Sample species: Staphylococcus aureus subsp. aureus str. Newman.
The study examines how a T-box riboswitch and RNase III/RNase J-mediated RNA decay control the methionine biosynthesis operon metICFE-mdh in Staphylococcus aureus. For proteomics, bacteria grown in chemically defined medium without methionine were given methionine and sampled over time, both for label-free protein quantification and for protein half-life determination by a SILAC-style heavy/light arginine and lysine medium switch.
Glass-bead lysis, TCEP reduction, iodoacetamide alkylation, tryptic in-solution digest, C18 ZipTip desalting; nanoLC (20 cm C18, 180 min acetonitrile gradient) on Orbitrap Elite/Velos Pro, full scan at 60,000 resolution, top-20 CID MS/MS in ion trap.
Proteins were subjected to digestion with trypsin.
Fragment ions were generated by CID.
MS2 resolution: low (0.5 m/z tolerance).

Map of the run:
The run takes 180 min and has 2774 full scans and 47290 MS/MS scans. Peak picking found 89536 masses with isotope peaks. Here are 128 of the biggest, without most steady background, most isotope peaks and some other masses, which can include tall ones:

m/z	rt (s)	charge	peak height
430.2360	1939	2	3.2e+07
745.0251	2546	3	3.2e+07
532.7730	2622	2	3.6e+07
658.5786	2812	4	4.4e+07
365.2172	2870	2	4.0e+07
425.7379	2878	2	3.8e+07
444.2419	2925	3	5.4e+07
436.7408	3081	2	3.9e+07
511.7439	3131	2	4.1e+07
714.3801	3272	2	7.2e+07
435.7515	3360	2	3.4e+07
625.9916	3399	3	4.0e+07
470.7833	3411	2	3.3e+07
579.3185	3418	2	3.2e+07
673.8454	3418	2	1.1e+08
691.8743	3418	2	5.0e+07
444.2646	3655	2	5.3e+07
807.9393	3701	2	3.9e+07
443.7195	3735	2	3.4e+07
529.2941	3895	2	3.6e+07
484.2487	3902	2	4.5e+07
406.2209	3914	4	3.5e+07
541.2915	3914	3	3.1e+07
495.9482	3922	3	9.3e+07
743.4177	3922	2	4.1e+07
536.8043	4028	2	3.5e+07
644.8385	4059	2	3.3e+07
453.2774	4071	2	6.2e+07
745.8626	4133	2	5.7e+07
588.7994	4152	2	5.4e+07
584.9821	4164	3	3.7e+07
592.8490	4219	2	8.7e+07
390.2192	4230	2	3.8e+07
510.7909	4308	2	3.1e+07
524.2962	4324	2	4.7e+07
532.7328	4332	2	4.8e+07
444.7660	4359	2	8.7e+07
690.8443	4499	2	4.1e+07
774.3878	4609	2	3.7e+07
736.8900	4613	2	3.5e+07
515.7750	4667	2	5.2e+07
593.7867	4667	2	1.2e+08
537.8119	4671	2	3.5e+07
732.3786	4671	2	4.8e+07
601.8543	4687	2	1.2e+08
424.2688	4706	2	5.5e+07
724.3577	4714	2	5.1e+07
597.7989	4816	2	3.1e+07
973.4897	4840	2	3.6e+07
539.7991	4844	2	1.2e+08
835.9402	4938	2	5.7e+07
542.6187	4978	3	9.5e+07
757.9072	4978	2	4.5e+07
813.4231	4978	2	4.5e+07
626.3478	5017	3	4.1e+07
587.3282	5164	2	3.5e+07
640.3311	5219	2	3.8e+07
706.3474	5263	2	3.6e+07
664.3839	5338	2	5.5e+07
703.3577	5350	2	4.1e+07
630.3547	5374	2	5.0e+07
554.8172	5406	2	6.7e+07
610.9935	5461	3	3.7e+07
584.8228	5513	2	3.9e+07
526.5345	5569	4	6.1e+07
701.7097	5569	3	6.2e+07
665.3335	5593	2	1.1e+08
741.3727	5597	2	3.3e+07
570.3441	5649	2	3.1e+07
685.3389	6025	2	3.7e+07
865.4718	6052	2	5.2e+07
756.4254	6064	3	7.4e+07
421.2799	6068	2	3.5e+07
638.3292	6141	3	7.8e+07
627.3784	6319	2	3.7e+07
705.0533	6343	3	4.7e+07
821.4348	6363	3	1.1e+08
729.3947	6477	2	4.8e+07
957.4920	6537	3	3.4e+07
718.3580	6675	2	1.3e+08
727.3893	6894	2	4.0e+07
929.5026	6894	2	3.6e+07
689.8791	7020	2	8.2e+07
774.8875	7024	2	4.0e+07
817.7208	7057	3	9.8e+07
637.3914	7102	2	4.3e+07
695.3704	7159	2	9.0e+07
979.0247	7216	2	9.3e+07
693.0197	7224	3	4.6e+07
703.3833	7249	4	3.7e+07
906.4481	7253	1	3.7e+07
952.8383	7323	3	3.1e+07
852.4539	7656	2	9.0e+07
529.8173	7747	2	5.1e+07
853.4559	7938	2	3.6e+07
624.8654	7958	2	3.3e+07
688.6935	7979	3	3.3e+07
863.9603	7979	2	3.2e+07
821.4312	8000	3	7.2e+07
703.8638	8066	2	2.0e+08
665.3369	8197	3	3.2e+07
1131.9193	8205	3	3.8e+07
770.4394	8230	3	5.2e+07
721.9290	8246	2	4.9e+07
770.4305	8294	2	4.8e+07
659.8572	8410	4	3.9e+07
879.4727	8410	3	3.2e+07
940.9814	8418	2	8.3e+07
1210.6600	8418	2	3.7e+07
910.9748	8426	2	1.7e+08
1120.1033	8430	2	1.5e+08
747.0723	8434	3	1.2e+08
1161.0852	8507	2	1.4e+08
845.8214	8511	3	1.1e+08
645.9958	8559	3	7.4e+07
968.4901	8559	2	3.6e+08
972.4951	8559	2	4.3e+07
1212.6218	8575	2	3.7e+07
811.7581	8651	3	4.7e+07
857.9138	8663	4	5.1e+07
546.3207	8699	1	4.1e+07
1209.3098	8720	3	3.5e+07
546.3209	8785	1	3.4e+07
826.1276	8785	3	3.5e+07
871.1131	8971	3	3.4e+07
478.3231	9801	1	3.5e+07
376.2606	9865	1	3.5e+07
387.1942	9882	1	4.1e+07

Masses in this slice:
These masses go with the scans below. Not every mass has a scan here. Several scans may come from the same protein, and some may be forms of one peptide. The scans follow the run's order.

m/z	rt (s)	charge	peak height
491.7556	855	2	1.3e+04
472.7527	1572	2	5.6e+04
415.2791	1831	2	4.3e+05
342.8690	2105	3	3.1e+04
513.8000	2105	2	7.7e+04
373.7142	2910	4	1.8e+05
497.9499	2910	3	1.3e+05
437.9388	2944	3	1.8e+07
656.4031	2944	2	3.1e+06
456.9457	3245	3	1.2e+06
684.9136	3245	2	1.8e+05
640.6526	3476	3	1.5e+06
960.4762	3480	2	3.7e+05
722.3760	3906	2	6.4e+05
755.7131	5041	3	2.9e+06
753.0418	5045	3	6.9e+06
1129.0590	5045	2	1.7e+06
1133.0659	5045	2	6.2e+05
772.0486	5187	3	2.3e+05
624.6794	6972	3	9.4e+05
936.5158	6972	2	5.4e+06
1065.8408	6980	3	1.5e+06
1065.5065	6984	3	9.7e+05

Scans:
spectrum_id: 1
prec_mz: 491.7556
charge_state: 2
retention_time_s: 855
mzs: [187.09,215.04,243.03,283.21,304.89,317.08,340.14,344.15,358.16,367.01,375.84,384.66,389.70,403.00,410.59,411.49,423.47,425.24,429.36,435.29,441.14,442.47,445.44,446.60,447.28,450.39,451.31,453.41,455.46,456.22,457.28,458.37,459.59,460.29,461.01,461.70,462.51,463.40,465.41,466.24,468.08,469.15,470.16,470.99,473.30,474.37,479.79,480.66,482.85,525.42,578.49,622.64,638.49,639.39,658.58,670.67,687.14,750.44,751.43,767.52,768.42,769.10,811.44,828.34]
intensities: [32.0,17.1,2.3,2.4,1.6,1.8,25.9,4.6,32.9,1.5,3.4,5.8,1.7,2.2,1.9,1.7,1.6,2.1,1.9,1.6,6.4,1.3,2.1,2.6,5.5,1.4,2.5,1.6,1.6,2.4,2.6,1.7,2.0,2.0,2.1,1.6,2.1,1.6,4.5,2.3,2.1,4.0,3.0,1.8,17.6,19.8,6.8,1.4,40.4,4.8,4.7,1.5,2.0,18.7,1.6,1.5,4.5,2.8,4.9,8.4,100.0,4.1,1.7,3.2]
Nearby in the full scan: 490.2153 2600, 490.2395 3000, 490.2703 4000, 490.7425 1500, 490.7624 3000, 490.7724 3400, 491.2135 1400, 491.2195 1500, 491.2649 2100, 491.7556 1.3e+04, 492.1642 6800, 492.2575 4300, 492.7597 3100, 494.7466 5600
Match: TIENNQQK(+8)
Estimated probability: 99%
Explained peaks:
187.09  a2
215.04  b2
283.21  y2
344.15  b3
482.85  p-18^2
525.42  y4
639.39  y5
750.44  y6-18
751.43  y6-17
768.42  y6
828.34  b7

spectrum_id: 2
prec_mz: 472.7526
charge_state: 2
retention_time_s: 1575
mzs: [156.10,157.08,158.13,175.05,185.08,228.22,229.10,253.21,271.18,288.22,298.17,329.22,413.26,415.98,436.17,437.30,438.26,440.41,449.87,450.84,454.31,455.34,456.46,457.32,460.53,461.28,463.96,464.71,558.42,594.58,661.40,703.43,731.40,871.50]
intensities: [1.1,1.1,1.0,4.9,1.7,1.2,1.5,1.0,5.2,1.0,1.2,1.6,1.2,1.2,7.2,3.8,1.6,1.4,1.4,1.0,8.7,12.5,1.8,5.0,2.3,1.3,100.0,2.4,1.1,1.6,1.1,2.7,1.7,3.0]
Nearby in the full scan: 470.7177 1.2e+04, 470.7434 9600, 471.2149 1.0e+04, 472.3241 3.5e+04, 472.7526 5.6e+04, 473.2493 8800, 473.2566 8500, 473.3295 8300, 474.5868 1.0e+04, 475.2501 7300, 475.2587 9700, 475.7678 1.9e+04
Match: QLMDKGPR
Estimated probability: 55%
Lower-ranked matches: something else 45%
Explained peaks:
175.05  y1
457.32  y4
463.96  p-18^2
703.43  y6

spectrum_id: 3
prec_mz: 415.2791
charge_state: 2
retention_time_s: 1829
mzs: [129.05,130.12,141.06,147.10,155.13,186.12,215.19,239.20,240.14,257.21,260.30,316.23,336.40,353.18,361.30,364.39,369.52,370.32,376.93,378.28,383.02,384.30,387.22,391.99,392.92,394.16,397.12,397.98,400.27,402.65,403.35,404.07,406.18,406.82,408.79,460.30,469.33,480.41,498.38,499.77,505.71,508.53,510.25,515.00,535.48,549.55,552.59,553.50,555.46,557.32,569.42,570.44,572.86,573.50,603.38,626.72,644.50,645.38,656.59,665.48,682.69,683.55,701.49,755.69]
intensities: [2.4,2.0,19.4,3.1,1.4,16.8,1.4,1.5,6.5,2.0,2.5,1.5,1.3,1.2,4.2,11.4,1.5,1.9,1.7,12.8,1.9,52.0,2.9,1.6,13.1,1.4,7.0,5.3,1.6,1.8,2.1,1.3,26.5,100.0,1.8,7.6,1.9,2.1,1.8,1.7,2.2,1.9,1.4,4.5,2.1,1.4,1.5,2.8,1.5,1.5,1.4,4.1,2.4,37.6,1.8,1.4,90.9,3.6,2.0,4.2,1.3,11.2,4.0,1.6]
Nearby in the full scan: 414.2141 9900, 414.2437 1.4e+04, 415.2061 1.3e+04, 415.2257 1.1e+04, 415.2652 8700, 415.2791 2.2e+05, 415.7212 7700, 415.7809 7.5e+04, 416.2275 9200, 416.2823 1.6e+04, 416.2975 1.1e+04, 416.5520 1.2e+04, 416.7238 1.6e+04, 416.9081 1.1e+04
Match: (cam)-KAIVTLK
Estimated probability: 80%
Lower-ranked matches: K(cam)AIVTLK 5%
Explained peaks for the leading candidate:
147.10  y1
186.12  b1
240.14  b2-17
260.30  y2
361.30  y3
406.18  p-18^2
460.30  y4
553.50  b5-17
570.44  b5
573.50  y5
644.50  y6
645.38  y6 isotope
665.48  b6-18
683.55  b6

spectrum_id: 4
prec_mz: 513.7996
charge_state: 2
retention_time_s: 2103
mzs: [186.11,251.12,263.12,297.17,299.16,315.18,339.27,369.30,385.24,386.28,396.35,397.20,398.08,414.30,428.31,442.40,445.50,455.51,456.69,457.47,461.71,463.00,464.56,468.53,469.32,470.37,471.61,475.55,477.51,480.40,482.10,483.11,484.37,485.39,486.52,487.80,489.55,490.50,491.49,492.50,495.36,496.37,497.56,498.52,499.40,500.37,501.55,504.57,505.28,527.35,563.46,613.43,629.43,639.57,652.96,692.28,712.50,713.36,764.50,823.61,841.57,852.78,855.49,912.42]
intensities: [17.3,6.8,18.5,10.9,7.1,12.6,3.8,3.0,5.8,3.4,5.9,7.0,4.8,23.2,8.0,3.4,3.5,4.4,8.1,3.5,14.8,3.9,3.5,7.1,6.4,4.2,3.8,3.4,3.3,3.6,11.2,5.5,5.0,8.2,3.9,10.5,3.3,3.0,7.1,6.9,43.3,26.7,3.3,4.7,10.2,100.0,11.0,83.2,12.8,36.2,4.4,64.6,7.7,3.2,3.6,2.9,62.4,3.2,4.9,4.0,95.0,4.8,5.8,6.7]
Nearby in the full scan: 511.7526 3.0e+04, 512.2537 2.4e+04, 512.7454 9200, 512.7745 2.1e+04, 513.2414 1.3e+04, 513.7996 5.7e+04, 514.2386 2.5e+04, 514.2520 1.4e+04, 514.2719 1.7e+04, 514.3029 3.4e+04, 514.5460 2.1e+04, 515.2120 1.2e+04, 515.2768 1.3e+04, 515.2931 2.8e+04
Match: GKEVIPVER
Estimated probability: 99%
Explained peaks:
186.11  b2
297.17  b3-18
315.18  b3
385.24  y3-18
396.35  b4-18
397.20  b4-17
414.30  b4
485.39  y8^2
499.40  a5
500.37  y4
501.55  y4 isotope
504.57  p-18^2
527.35  b5
613.43  y5
712.50  y6
713.36  y6 isotope
823.61  y7-18
841.57  y7

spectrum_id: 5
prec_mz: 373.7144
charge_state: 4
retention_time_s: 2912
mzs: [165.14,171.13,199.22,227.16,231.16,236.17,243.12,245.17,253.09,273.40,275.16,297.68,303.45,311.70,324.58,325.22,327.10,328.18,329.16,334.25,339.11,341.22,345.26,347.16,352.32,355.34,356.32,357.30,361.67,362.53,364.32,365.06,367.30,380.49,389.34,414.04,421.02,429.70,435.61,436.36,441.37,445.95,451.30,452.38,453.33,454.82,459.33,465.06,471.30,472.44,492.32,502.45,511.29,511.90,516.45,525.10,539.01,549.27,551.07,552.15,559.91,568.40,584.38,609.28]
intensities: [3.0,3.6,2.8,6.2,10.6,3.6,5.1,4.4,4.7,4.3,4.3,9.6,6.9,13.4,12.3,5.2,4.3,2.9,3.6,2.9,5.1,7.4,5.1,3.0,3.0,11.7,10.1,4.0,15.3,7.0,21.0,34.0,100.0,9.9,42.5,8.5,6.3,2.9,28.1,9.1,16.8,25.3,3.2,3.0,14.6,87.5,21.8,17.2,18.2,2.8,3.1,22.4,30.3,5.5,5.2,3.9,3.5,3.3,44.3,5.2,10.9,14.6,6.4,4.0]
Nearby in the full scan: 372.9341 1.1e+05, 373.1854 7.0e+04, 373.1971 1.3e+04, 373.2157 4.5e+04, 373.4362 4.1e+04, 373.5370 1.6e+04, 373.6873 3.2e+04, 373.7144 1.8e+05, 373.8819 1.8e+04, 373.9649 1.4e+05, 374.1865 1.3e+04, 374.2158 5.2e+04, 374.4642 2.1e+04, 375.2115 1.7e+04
Match: VASVNIMNYKPKK
Estimated probability: 99%
Explained peaks:
171.13  b2
275.16  y2
389.34  y6^2
441.37  y11^3
453.33  b5-18
454.82  y7^2
465.06  y12^3
471.30  b5
472.44  b5 isotope
511.29  y8^2
568.40  y9^2
584.38  b6

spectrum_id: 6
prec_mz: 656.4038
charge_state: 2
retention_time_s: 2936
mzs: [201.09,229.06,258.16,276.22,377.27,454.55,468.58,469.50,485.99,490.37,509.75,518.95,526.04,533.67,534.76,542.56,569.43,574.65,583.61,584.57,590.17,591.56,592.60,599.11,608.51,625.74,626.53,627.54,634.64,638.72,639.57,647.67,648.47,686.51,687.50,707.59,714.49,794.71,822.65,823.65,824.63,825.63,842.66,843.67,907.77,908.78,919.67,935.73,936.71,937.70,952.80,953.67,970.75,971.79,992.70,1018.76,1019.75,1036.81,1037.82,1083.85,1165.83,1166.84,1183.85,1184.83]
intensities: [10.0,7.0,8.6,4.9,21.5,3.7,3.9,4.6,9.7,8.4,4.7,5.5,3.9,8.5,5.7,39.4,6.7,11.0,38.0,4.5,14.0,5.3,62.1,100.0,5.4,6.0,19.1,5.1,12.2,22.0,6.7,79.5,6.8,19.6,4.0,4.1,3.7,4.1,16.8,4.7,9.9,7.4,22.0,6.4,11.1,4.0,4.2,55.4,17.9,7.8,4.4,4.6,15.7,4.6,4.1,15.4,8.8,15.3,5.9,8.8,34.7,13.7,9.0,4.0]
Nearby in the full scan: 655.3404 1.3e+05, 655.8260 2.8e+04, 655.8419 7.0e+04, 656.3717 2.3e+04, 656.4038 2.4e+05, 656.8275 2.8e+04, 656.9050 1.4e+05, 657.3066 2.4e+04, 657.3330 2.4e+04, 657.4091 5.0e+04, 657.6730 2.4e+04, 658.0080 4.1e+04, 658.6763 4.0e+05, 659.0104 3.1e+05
Match: DILKRPVITEK
Estimated probability: 99%
Explained peaks:
201.09  a2
276.22  y2
377.27  y3
485.99  y8^2
490.37  y4
533.67  y9-18^2
542.56  y9^2
583.61  b10^2
590.17  y10-18^2
599.11  y10^2
608.51  b5-18
626.53  b5
627.54  b5 isotope
647.67  p-18^2
686.51  y6
687.50  y6 isotope
794.71  a7
822.65  b7
823.65  b7 isotope
824.63  y7-18
842.66  y7
843.67  y7 isotope
907.77  a8
935.73  b8
936.71  b8 isotope
952.80  y8-18
953.67  y8-17
970.75  y8
971.79  y8 isotope
1018.76  b9-18
1036.81  b9
1037.82  b9 isotope
1083.85  y9
1165.83  b10
1166.84  b10 isotope

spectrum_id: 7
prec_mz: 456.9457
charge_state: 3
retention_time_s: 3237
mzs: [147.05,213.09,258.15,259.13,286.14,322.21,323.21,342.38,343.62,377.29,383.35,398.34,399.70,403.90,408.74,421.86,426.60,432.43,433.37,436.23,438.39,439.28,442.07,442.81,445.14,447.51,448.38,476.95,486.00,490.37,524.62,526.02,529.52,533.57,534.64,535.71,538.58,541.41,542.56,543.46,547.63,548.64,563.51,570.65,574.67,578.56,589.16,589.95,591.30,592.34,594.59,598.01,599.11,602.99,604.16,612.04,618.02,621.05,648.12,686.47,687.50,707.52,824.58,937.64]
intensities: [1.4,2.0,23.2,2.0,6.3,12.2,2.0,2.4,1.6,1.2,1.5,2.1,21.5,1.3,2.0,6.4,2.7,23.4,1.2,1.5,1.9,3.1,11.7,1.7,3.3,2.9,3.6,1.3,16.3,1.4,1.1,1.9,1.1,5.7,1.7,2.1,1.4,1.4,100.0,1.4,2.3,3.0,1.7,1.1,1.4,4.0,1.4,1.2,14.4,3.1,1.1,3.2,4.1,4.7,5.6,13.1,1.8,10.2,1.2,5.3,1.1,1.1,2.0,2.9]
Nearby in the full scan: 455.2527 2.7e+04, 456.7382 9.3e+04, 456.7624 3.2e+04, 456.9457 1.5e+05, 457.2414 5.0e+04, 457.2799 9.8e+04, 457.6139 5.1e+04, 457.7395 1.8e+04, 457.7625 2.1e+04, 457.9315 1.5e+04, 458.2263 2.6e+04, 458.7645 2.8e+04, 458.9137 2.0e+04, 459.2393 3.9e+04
Compared with scan 6, the neutral mass is about 57.02 Da heavier. The peaks in common include that scan's y6, y8^2, y9^2 and y10^2. Moved by the same mass, divided by the ion's charge: that scan's b10^2 to 612.04.
Match: (cam)-DILKRPVITEK
Estimated probability: 85%
Lower-ranked matches: something else 15%
Explained peaks:
258.15  a2 or y2-18
286.14  b2
342.38  b5^2
399.70  y10^3
421.86  y7^2
486.00  y8^2
533.57  y9-18^2
542.56  y9^2
547.63  b9^2
599.11  y10^2
602.99  b10-18^2
612.04  b10^2
686.47  y6
687.50  y6 isotope

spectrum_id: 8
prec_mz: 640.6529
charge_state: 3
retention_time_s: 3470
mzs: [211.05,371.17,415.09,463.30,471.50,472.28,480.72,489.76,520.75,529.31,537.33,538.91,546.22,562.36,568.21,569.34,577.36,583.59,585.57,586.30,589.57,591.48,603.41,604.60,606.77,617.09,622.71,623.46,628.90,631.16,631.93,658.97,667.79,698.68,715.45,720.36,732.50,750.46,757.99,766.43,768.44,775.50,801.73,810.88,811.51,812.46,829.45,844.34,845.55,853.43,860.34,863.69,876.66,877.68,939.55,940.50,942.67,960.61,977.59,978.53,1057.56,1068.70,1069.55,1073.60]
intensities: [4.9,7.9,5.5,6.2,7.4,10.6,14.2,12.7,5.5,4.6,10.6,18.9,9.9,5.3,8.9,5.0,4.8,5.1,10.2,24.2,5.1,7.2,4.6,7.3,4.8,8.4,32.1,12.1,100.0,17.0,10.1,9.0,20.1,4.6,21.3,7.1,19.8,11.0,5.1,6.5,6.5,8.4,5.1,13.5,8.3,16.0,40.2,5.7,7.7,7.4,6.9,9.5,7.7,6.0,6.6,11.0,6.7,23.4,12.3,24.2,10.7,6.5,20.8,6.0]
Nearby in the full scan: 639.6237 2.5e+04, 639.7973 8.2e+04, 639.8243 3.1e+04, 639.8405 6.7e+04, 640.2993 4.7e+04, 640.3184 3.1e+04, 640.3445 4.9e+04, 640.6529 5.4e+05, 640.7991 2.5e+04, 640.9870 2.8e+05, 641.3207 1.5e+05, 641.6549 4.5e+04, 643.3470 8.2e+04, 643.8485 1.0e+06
Match: EAVK(+8)DAQLDINENTADR(+10)
Estimated probability: 99%
Explained peaks:
371.17  y3
472.28  y4
489.76  b9^2
529.31  y9^2
537.33  b10-18^2
546.22  b10^2
586.30  y5
603.41  b11^2
658.97  b12-18^2
667.79  b12^2
715.45  y6
732.50  b7-18
750.46  b7
766.43  b14-18^2
775.50  b14^2
810.88  y14^2 or b15^2
812.46  y7-17
829.45  y7
845.55  b8-18
960.61  b9-18
978.53  b9
1057.56  y9
1073.60  b10-18

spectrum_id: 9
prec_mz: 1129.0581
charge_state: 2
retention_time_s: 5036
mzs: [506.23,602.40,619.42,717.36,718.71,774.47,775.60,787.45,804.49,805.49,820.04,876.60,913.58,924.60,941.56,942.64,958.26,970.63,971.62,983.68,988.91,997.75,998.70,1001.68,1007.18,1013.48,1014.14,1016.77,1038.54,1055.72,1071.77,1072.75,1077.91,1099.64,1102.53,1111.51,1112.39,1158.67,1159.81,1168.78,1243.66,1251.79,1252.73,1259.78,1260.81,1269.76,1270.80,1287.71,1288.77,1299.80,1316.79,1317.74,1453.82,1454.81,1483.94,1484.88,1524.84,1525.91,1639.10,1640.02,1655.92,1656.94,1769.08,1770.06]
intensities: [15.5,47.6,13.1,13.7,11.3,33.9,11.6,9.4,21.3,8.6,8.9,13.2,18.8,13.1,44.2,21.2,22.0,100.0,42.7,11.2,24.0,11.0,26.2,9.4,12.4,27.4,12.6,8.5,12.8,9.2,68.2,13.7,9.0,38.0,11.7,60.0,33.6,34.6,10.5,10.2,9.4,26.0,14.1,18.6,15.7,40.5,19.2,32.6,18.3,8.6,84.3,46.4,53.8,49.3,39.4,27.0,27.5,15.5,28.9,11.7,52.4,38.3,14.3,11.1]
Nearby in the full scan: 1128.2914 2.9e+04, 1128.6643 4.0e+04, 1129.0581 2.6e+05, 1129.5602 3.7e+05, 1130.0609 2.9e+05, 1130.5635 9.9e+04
Match: DVQYLNAHGTSTPVGDLNEVK
Estimated probability: 99%
Explained peaks:
506.23  b4
602.40  y5 or b5-17
619.42  b5
717.36  y6
774.47  y7
775.60  y7 isotope
787.45  b7-17
804.49  b7
805.49  b7 isotope
820.04  y16^2
876.60  y17^2
913.58  a8
924.60  b8-17
941.56  b8
942.64  b8 isotope
958.26  y18^2
970.63  y9
971.62  y9 isotope
998.70  b9
1071.77  y10
1072.75  y10 isotope
1099.64  b10
1158.67  y11
1159.81  y11 isotope
1259.78  y12
1260.81  y12 isotope
1269.76  b12-18
1270.80  b12-18 isotope
1287.71  b12
1288.77  b12 isotope
1299.80  y13-17
1316.79  y13
1317.74  y13 isotope
1453.82  y14
1454.81  y14 isotope
1483.94  b14
1484.88  b14 isotope
1524.84  y15
1525.91  y15 isotope
1655.92  b16
1656.94  b16 isotope
1769.08  b17
1770.06  b17 isotope

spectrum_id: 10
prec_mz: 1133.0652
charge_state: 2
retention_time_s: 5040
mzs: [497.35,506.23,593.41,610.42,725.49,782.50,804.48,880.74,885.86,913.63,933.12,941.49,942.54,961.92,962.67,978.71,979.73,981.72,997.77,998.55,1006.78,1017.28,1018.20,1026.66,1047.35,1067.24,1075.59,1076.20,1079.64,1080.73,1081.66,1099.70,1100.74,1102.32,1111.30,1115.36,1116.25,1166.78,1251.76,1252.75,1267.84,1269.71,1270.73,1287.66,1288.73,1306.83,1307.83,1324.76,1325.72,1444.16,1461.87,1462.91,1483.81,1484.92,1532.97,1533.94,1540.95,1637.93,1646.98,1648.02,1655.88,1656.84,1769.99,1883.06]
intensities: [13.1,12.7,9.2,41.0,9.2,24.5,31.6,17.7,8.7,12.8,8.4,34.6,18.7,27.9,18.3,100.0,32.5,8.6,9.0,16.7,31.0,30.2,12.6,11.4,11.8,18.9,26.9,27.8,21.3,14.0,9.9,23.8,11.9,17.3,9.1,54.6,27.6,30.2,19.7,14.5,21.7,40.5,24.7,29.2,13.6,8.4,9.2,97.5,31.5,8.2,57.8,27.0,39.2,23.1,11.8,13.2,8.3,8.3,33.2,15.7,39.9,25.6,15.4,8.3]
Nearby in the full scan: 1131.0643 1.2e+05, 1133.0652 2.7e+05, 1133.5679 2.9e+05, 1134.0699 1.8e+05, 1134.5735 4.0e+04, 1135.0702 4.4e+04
Compared with scan 9, the neutral mass is about 8.01 Da heavier. The peaks in common include that scan's b4, b7, b8, b9, b10, b12, b14 and b16. Moved by the same mass: scan 9's y6 to 725.49, y7 to 782.50, y9 to 978.71, y10 to 1079.64, y11 to 1166.78.
Match: DVQYLNAHGTSTPVGDLNEVK(+8)
Estimated probability: 99%
Explained peaks:
497.35  y4
506.23  b4
593.41  y5-17
610.42  y5
725.49  y6
782.50  y7
804.48  b7
880.74  y17^2
913.63  a8
941.49  b8
942.54  b8 isotope
978.71  y9
979.73  y9 isotope
998.55  b9
1006.78  b19^2
1017.28  y19-18^2
1075.59  y20^2
1079.64  y10
1080.73  y10 isotope
1099.70  b10
1100.74  b10 isotope
1166.78  y11
1267.84  y12
1269.71  b12-18
1270.73  b12-18 isotope
1287.66  b12
1288.73  b12 isotope
1306.83  y13-18
1307.83  y13-17
1324.76  y13
1325.72  y13 isotope
1461.87  y14
1462.91  y14 isotope
1483.81  b14
1484.92  b14 isotope
1532.97  y15
1533.94  y15 isotope
1540.95  b15
1637.93  b16-18
1646.98  y16
1648.02  y16 isotope
1655.88  b16
1656.84  b16 isotope
1883.06  b18

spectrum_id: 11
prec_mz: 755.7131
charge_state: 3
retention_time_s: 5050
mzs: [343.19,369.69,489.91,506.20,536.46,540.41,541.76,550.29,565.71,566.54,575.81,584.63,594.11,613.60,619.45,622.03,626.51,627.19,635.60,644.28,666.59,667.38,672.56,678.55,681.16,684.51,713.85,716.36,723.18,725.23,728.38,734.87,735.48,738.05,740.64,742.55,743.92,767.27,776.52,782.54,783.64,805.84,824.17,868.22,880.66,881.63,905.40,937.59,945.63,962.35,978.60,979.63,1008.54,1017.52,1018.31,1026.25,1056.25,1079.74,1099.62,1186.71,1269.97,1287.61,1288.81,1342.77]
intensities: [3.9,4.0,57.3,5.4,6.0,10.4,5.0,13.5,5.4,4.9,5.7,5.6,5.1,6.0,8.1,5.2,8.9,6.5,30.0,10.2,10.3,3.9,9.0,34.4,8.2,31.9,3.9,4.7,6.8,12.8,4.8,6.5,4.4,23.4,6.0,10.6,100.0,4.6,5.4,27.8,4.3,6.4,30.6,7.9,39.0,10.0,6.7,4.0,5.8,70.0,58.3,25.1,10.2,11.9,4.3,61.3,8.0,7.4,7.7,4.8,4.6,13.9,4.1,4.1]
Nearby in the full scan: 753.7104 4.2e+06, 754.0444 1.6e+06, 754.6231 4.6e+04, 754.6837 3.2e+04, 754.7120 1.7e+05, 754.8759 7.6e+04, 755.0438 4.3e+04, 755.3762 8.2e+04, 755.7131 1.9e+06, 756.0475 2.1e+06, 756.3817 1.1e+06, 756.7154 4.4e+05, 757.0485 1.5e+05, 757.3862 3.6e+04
The same neutral mass as scan 10, in a different charge state and at about the same time. Shared peaks include scan 10's b4, b10, b12, y6, y7, y9, y10 and y17^2.
Match: DVQYLNAHGTSTPVGDLNEVK(+8)
Estimated probability: 99%
Explained peaks:
343.19  b3
489.91  y9^2
506.20  b4
540.41  y10^2
550.29  b10^2
594.11  b11^2
619.45  b5
635.60  b12-18^2
644.28  b12^2
716.36  b6-17
725.23  y6
742.55  b14^2
767.27  y15^2
782.54  y7
783.64  y7 isotope
824.17  y16^2
880.66  y17^2
962.35  y18^2
978.60  y9
979.63  y9 isotope
1026.25  y19^2
1056.25  b20^2
1079.74  y10
1099.62  b10
1186.71  b11
1287.61  b12

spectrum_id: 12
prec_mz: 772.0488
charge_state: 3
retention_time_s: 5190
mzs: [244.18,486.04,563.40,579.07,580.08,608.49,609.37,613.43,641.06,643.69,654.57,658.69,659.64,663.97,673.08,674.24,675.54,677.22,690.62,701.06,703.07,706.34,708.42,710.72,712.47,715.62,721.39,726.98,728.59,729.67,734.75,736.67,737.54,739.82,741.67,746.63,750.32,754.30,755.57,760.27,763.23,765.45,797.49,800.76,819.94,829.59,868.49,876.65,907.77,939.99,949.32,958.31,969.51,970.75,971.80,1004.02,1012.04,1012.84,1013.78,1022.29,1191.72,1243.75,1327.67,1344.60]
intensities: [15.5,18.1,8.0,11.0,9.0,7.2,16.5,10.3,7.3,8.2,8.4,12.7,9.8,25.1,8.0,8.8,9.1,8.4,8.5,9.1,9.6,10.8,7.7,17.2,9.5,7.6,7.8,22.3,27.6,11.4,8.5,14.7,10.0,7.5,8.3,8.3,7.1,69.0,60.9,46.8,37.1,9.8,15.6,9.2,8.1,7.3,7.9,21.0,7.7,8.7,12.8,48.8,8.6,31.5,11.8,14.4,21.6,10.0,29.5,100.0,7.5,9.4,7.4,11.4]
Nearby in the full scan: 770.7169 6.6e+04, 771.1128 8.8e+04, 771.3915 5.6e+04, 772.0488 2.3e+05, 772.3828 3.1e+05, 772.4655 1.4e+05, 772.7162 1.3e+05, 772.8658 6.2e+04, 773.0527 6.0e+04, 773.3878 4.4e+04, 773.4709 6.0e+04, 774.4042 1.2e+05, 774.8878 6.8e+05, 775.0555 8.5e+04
Relative to scan 9, this peptide measures about 57.02 Da heavier. The peaks in common include that scan's y16^2, y17^2 and y18^2. Moved by the same mass: that scan's b4 to 563.40, b12 to 1344.60.
Match: (cam)-DVQYLNAHGTSTPVGDLNEVK
Estimated probability: 55%
Lower-ranked matches: D(cam)VQYLNAHGTSTPVGDLNEVK 10%; something else 35%
Explained peaks for the leading candidate:
244.18  a2
486.04  y9^2
563.40  b4
579.07  b10^2
613.43  b11-18^2
658.69  y13^2
663.97  b12-18^2
673.08  b12^2
712.47  b13-18^2
721.39  b13^2
763.23  y15^2
819.94  y16^2
876.65  y17^2
958.31  y18^2
970.75  b18^2 or y9
1022.29  y19^2
1243.75  b11
1327.67  b12-17
1344.60  b12

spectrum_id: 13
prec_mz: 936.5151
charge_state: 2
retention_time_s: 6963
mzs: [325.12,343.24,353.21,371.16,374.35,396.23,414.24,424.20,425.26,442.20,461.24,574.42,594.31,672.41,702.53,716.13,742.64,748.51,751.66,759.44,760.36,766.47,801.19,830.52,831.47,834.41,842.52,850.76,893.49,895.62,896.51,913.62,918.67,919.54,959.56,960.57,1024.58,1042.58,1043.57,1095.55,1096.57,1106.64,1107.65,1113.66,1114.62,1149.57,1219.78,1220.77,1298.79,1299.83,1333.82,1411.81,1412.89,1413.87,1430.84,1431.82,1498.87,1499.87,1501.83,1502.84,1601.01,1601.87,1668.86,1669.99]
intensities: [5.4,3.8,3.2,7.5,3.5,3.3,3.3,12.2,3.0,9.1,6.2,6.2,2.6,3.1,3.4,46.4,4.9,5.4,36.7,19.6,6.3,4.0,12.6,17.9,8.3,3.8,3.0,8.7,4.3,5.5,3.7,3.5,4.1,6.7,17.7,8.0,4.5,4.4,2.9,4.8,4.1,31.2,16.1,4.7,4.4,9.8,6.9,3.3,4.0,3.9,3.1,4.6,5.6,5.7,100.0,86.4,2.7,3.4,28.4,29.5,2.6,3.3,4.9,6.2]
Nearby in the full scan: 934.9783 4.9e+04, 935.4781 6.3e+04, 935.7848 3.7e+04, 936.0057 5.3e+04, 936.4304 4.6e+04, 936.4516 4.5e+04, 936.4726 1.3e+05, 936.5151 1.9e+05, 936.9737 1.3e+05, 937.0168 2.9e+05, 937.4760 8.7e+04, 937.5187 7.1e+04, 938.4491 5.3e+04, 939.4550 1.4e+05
Match: ATVVAPNLFEAGQLSGLGK
Estimated probability: 99%
Explained peaks:
343.24  a4
353.21  b4-18
371.16  b4
374.35  y4
414.24  a5
424.20  b5-18
442.20  b5
461.24  y5
574.42  y6
702.53  y7
716.13  y14^2
748.51  b8-18
751.66  y15^2
759.44  y8
760.36  y8 isotope
766.47  b8
801.19  y16^2
830.52  y9
831.47  y9 isotope
850.76  y17^2
895.62  b9-18
913.62  b9
959.56  y10
960.57  y10 isotope
1024.58  b10-18
1042.58  b10
1043.57  b10 isotope
1095.55  b11-18
1106.64  y11
1107.65  y11 isotope
1113.66  b11
1219.78  y12
1220.77  y12 isotope
1298.79  b13
1299.83  b13 isotope
1333.82  y13
1411.81  b14
1412.89  y14-18
1413.87  y14-17
1430.84  y14
1431.82  y14 isotope
1498.87  b15
1501.83  y15
1502.84  y15 isotope
1601.01  y16
1601.87  y16 isotope
1668.86  b17
1669.99  b17 isotope

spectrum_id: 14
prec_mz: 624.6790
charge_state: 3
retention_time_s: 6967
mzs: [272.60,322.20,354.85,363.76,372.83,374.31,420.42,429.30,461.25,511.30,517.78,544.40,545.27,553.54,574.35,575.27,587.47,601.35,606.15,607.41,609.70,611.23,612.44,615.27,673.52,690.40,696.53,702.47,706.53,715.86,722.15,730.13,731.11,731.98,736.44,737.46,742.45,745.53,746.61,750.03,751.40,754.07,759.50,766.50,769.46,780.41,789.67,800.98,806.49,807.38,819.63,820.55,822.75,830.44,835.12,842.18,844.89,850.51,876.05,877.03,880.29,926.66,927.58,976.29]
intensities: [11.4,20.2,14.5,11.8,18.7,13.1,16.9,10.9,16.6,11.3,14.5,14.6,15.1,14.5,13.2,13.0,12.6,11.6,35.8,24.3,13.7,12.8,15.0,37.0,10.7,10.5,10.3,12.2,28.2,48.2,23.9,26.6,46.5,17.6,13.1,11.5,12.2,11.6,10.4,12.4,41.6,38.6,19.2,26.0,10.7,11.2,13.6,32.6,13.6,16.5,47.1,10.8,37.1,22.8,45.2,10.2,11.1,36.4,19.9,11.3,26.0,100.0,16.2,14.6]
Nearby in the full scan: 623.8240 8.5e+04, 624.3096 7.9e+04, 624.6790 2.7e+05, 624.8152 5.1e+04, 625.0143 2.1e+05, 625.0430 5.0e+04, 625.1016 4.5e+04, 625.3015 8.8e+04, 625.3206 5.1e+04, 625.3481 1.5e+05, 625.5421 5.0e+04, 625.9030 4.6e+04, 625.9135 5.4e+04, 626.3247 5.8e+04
Same neutral mass as scan 13, at another charge and at about the same time. Shared peaks include scan 13's y6, y7, y8, y9, y14^2, y15^2, y16^2 and y17^2.
Match: ATVVAPNLFEAGQLSGLGK
Estimated probability: 99%
Explained peaks:
374.31  y4
461.25  y5
574.35  y6
702.47  y7
706.53  b14^2
715.86  y14^2
742.45  y8-17 or y15-18^2
750.03  b15^2
751.40  y15^2
759.50  y8
766.50  b8
800.98  y16^2
830.44  y9
835.12  b17^2
850.51  y17^2

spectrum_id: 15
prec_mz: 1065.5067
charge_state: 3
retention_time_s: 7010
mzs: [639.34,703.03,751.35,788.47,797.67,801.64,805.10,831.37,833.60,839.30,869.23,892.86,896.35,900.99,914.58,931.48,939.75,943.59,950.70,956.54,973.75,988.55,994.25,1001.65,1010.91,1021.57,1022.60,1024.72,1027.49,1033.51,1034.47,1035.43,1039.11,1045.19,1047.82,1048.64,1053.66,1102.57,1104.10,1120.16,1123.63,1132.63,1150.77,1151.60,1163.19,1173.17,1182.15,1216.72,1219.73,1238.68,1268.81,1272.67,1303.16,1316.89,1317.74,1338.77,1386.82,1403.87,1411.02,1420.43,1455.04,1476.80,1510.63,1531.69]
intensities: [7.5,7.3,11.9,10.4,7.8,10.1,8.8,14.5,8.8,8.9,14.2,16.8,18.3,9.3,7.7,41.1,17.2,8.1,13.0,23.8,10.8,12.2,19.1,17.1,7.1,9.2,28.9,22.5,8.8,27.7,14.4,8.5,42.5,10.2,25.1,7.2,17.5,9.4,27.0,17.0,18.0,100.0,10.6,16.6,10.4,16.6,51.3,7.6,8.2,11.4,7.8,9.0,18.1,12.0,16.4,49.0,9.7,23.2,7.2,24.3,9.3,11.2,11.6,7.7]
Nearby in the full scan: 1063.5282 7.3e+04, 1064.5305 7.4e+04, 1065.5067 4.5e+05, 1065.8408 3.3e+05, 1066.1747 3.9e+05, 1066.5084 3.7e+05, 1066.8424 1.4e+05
Match: GANIYAEIVGYGTTGDAYHITAPAPEGEGGSR
Estimated probability: 99%
Explained peaks:
788.47  y8
892.86  y18^2 or y27^3
914.58  b9-17
931.48  b9
943.59  y19^2
956.54  y10
988.55  b10
994.25  y20^2
1022.60  y21^2
1027.49  y11
1104.10  y22^2
1120.16  b22^2
1123.63  a11 or y23-18^2
1132.63  y23^2
1151.60  b11
1182.15  y24^2
1238.68  y25^2
1303.16  y26^2
1338.77  y27^2
1420.43  y28^2
1476.80  y29^2
1510.63  b31^2

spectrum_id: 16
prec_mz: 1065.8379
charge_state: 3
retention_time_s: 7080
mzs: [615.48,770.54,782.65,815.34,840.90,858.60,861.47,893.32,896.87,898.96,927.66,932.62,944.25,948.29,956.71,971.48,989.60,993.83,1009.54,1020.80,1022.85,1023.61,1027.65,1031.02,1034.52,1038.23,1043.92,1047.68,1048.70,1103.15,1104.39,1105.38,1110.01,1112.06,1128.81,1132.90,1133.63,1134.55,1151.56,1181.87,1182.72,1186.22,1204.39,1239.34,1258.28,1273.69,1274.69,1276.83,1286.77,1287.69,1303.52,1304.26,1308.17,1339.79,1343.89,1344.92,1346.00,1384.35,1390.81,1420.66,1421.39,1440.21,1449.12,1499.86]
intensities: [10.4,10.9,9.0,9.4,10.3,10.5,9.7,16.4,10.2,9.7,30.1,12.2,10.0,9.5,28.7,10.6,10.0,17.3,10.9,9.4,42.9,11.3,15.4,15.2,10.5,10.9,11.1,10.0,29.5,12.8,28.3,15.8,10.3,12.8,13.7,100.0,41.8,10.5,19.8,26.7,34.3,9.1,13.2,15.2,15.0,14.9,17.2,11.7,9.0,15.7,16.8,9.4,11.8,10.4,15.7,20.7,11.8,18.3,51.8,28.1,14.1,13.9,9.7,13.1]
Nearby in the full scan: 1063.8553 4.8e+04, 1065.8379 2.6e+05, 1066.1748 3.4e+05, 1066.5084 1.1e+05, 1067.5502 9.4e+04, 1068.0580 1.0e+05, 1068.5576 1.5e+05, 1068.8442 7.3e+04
Match: unassigned

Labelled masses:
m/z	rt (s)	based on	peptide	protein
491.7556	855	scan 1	TIENNQQK(+8)	ltaS
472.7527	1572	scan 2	QLMDKGPR (uncertain)	fabF, if the peptide is right
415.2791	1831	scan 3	(cam)-KAIVTLK (site uncertain)	rplW
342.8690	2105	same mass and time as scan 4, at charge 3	GKEVIPVER	Iron-sulfur cluster carrier protein (A0A0H3K9T9)
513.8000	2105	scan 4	GKEVIPVER	Iron-sulfur cluster carrier protein (A0A0H3K9T9)
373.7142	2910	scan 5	VASVNIMNYKPKK	rplW
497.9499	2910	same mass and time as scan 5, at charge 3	VASVNIMNYKPKK	rplW
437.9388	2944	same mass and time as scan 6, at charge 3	DILKRPVITEK	rplW
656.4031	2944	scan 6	DILKRPVITEK	rplW
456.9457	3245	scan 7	(cam)-DILKRPVITEK	rplW
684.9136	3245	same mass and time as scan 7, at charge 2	(cam)-DILKRPVITEK	rplW
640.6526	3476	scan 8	EAVK(+8)DAQLDINENTADR(+10)	fabF
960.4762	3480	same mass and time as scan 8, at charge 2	EAVK(+8)DAQLDINENTADR(+10)	fabF
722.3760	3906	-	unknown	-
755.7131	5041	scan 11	DVQYLNAHGTSTPVGDLNEVK(+8)	fabF
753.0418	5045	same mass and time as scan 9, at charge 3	DVQYLNAHGTSTPVGDLNEVK	fabF
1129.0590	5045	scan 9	DVQYLNAHGTSTPVGDLNEVK	fabF
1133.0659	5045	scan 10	DVQYLNAHGTSTPVGDLNEVK(+8)	fabF
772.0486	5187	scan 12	(cam)-DVQYLNAHGTSTPVGDLNEVK (uncertain)	fabF, if the peptide is right
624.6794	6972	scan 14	ATVVAPNLFEAGQLSGLGK	thiD
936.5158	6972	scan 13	ATVVAPNLFEAGQLSGLGK	thiD
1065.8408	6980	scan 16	unknown	-
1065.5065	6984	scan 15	GANIYAEIVGYGTTGDAYHITAPAPEGEGGSR	fabF

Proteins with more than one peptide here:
- Scans 3, 5, 6 and 7: 3 peptides of Large ribosomal subunit protein uL23 (rplW, A6QJ90). These scans cover residues 5-15, 50-62 and 77-83 of its 91 residues.
- Scans 8, 9, 10, 11 and 15: 3 peptides of 3-oxoacyl-[acyl-carrier-protein] synthase 2 (fabF, Q5TKS0). These scans cover residues 78-94, 244-275 and 290-310 of its 403 residues. Scans 2 and 12 may belong here too.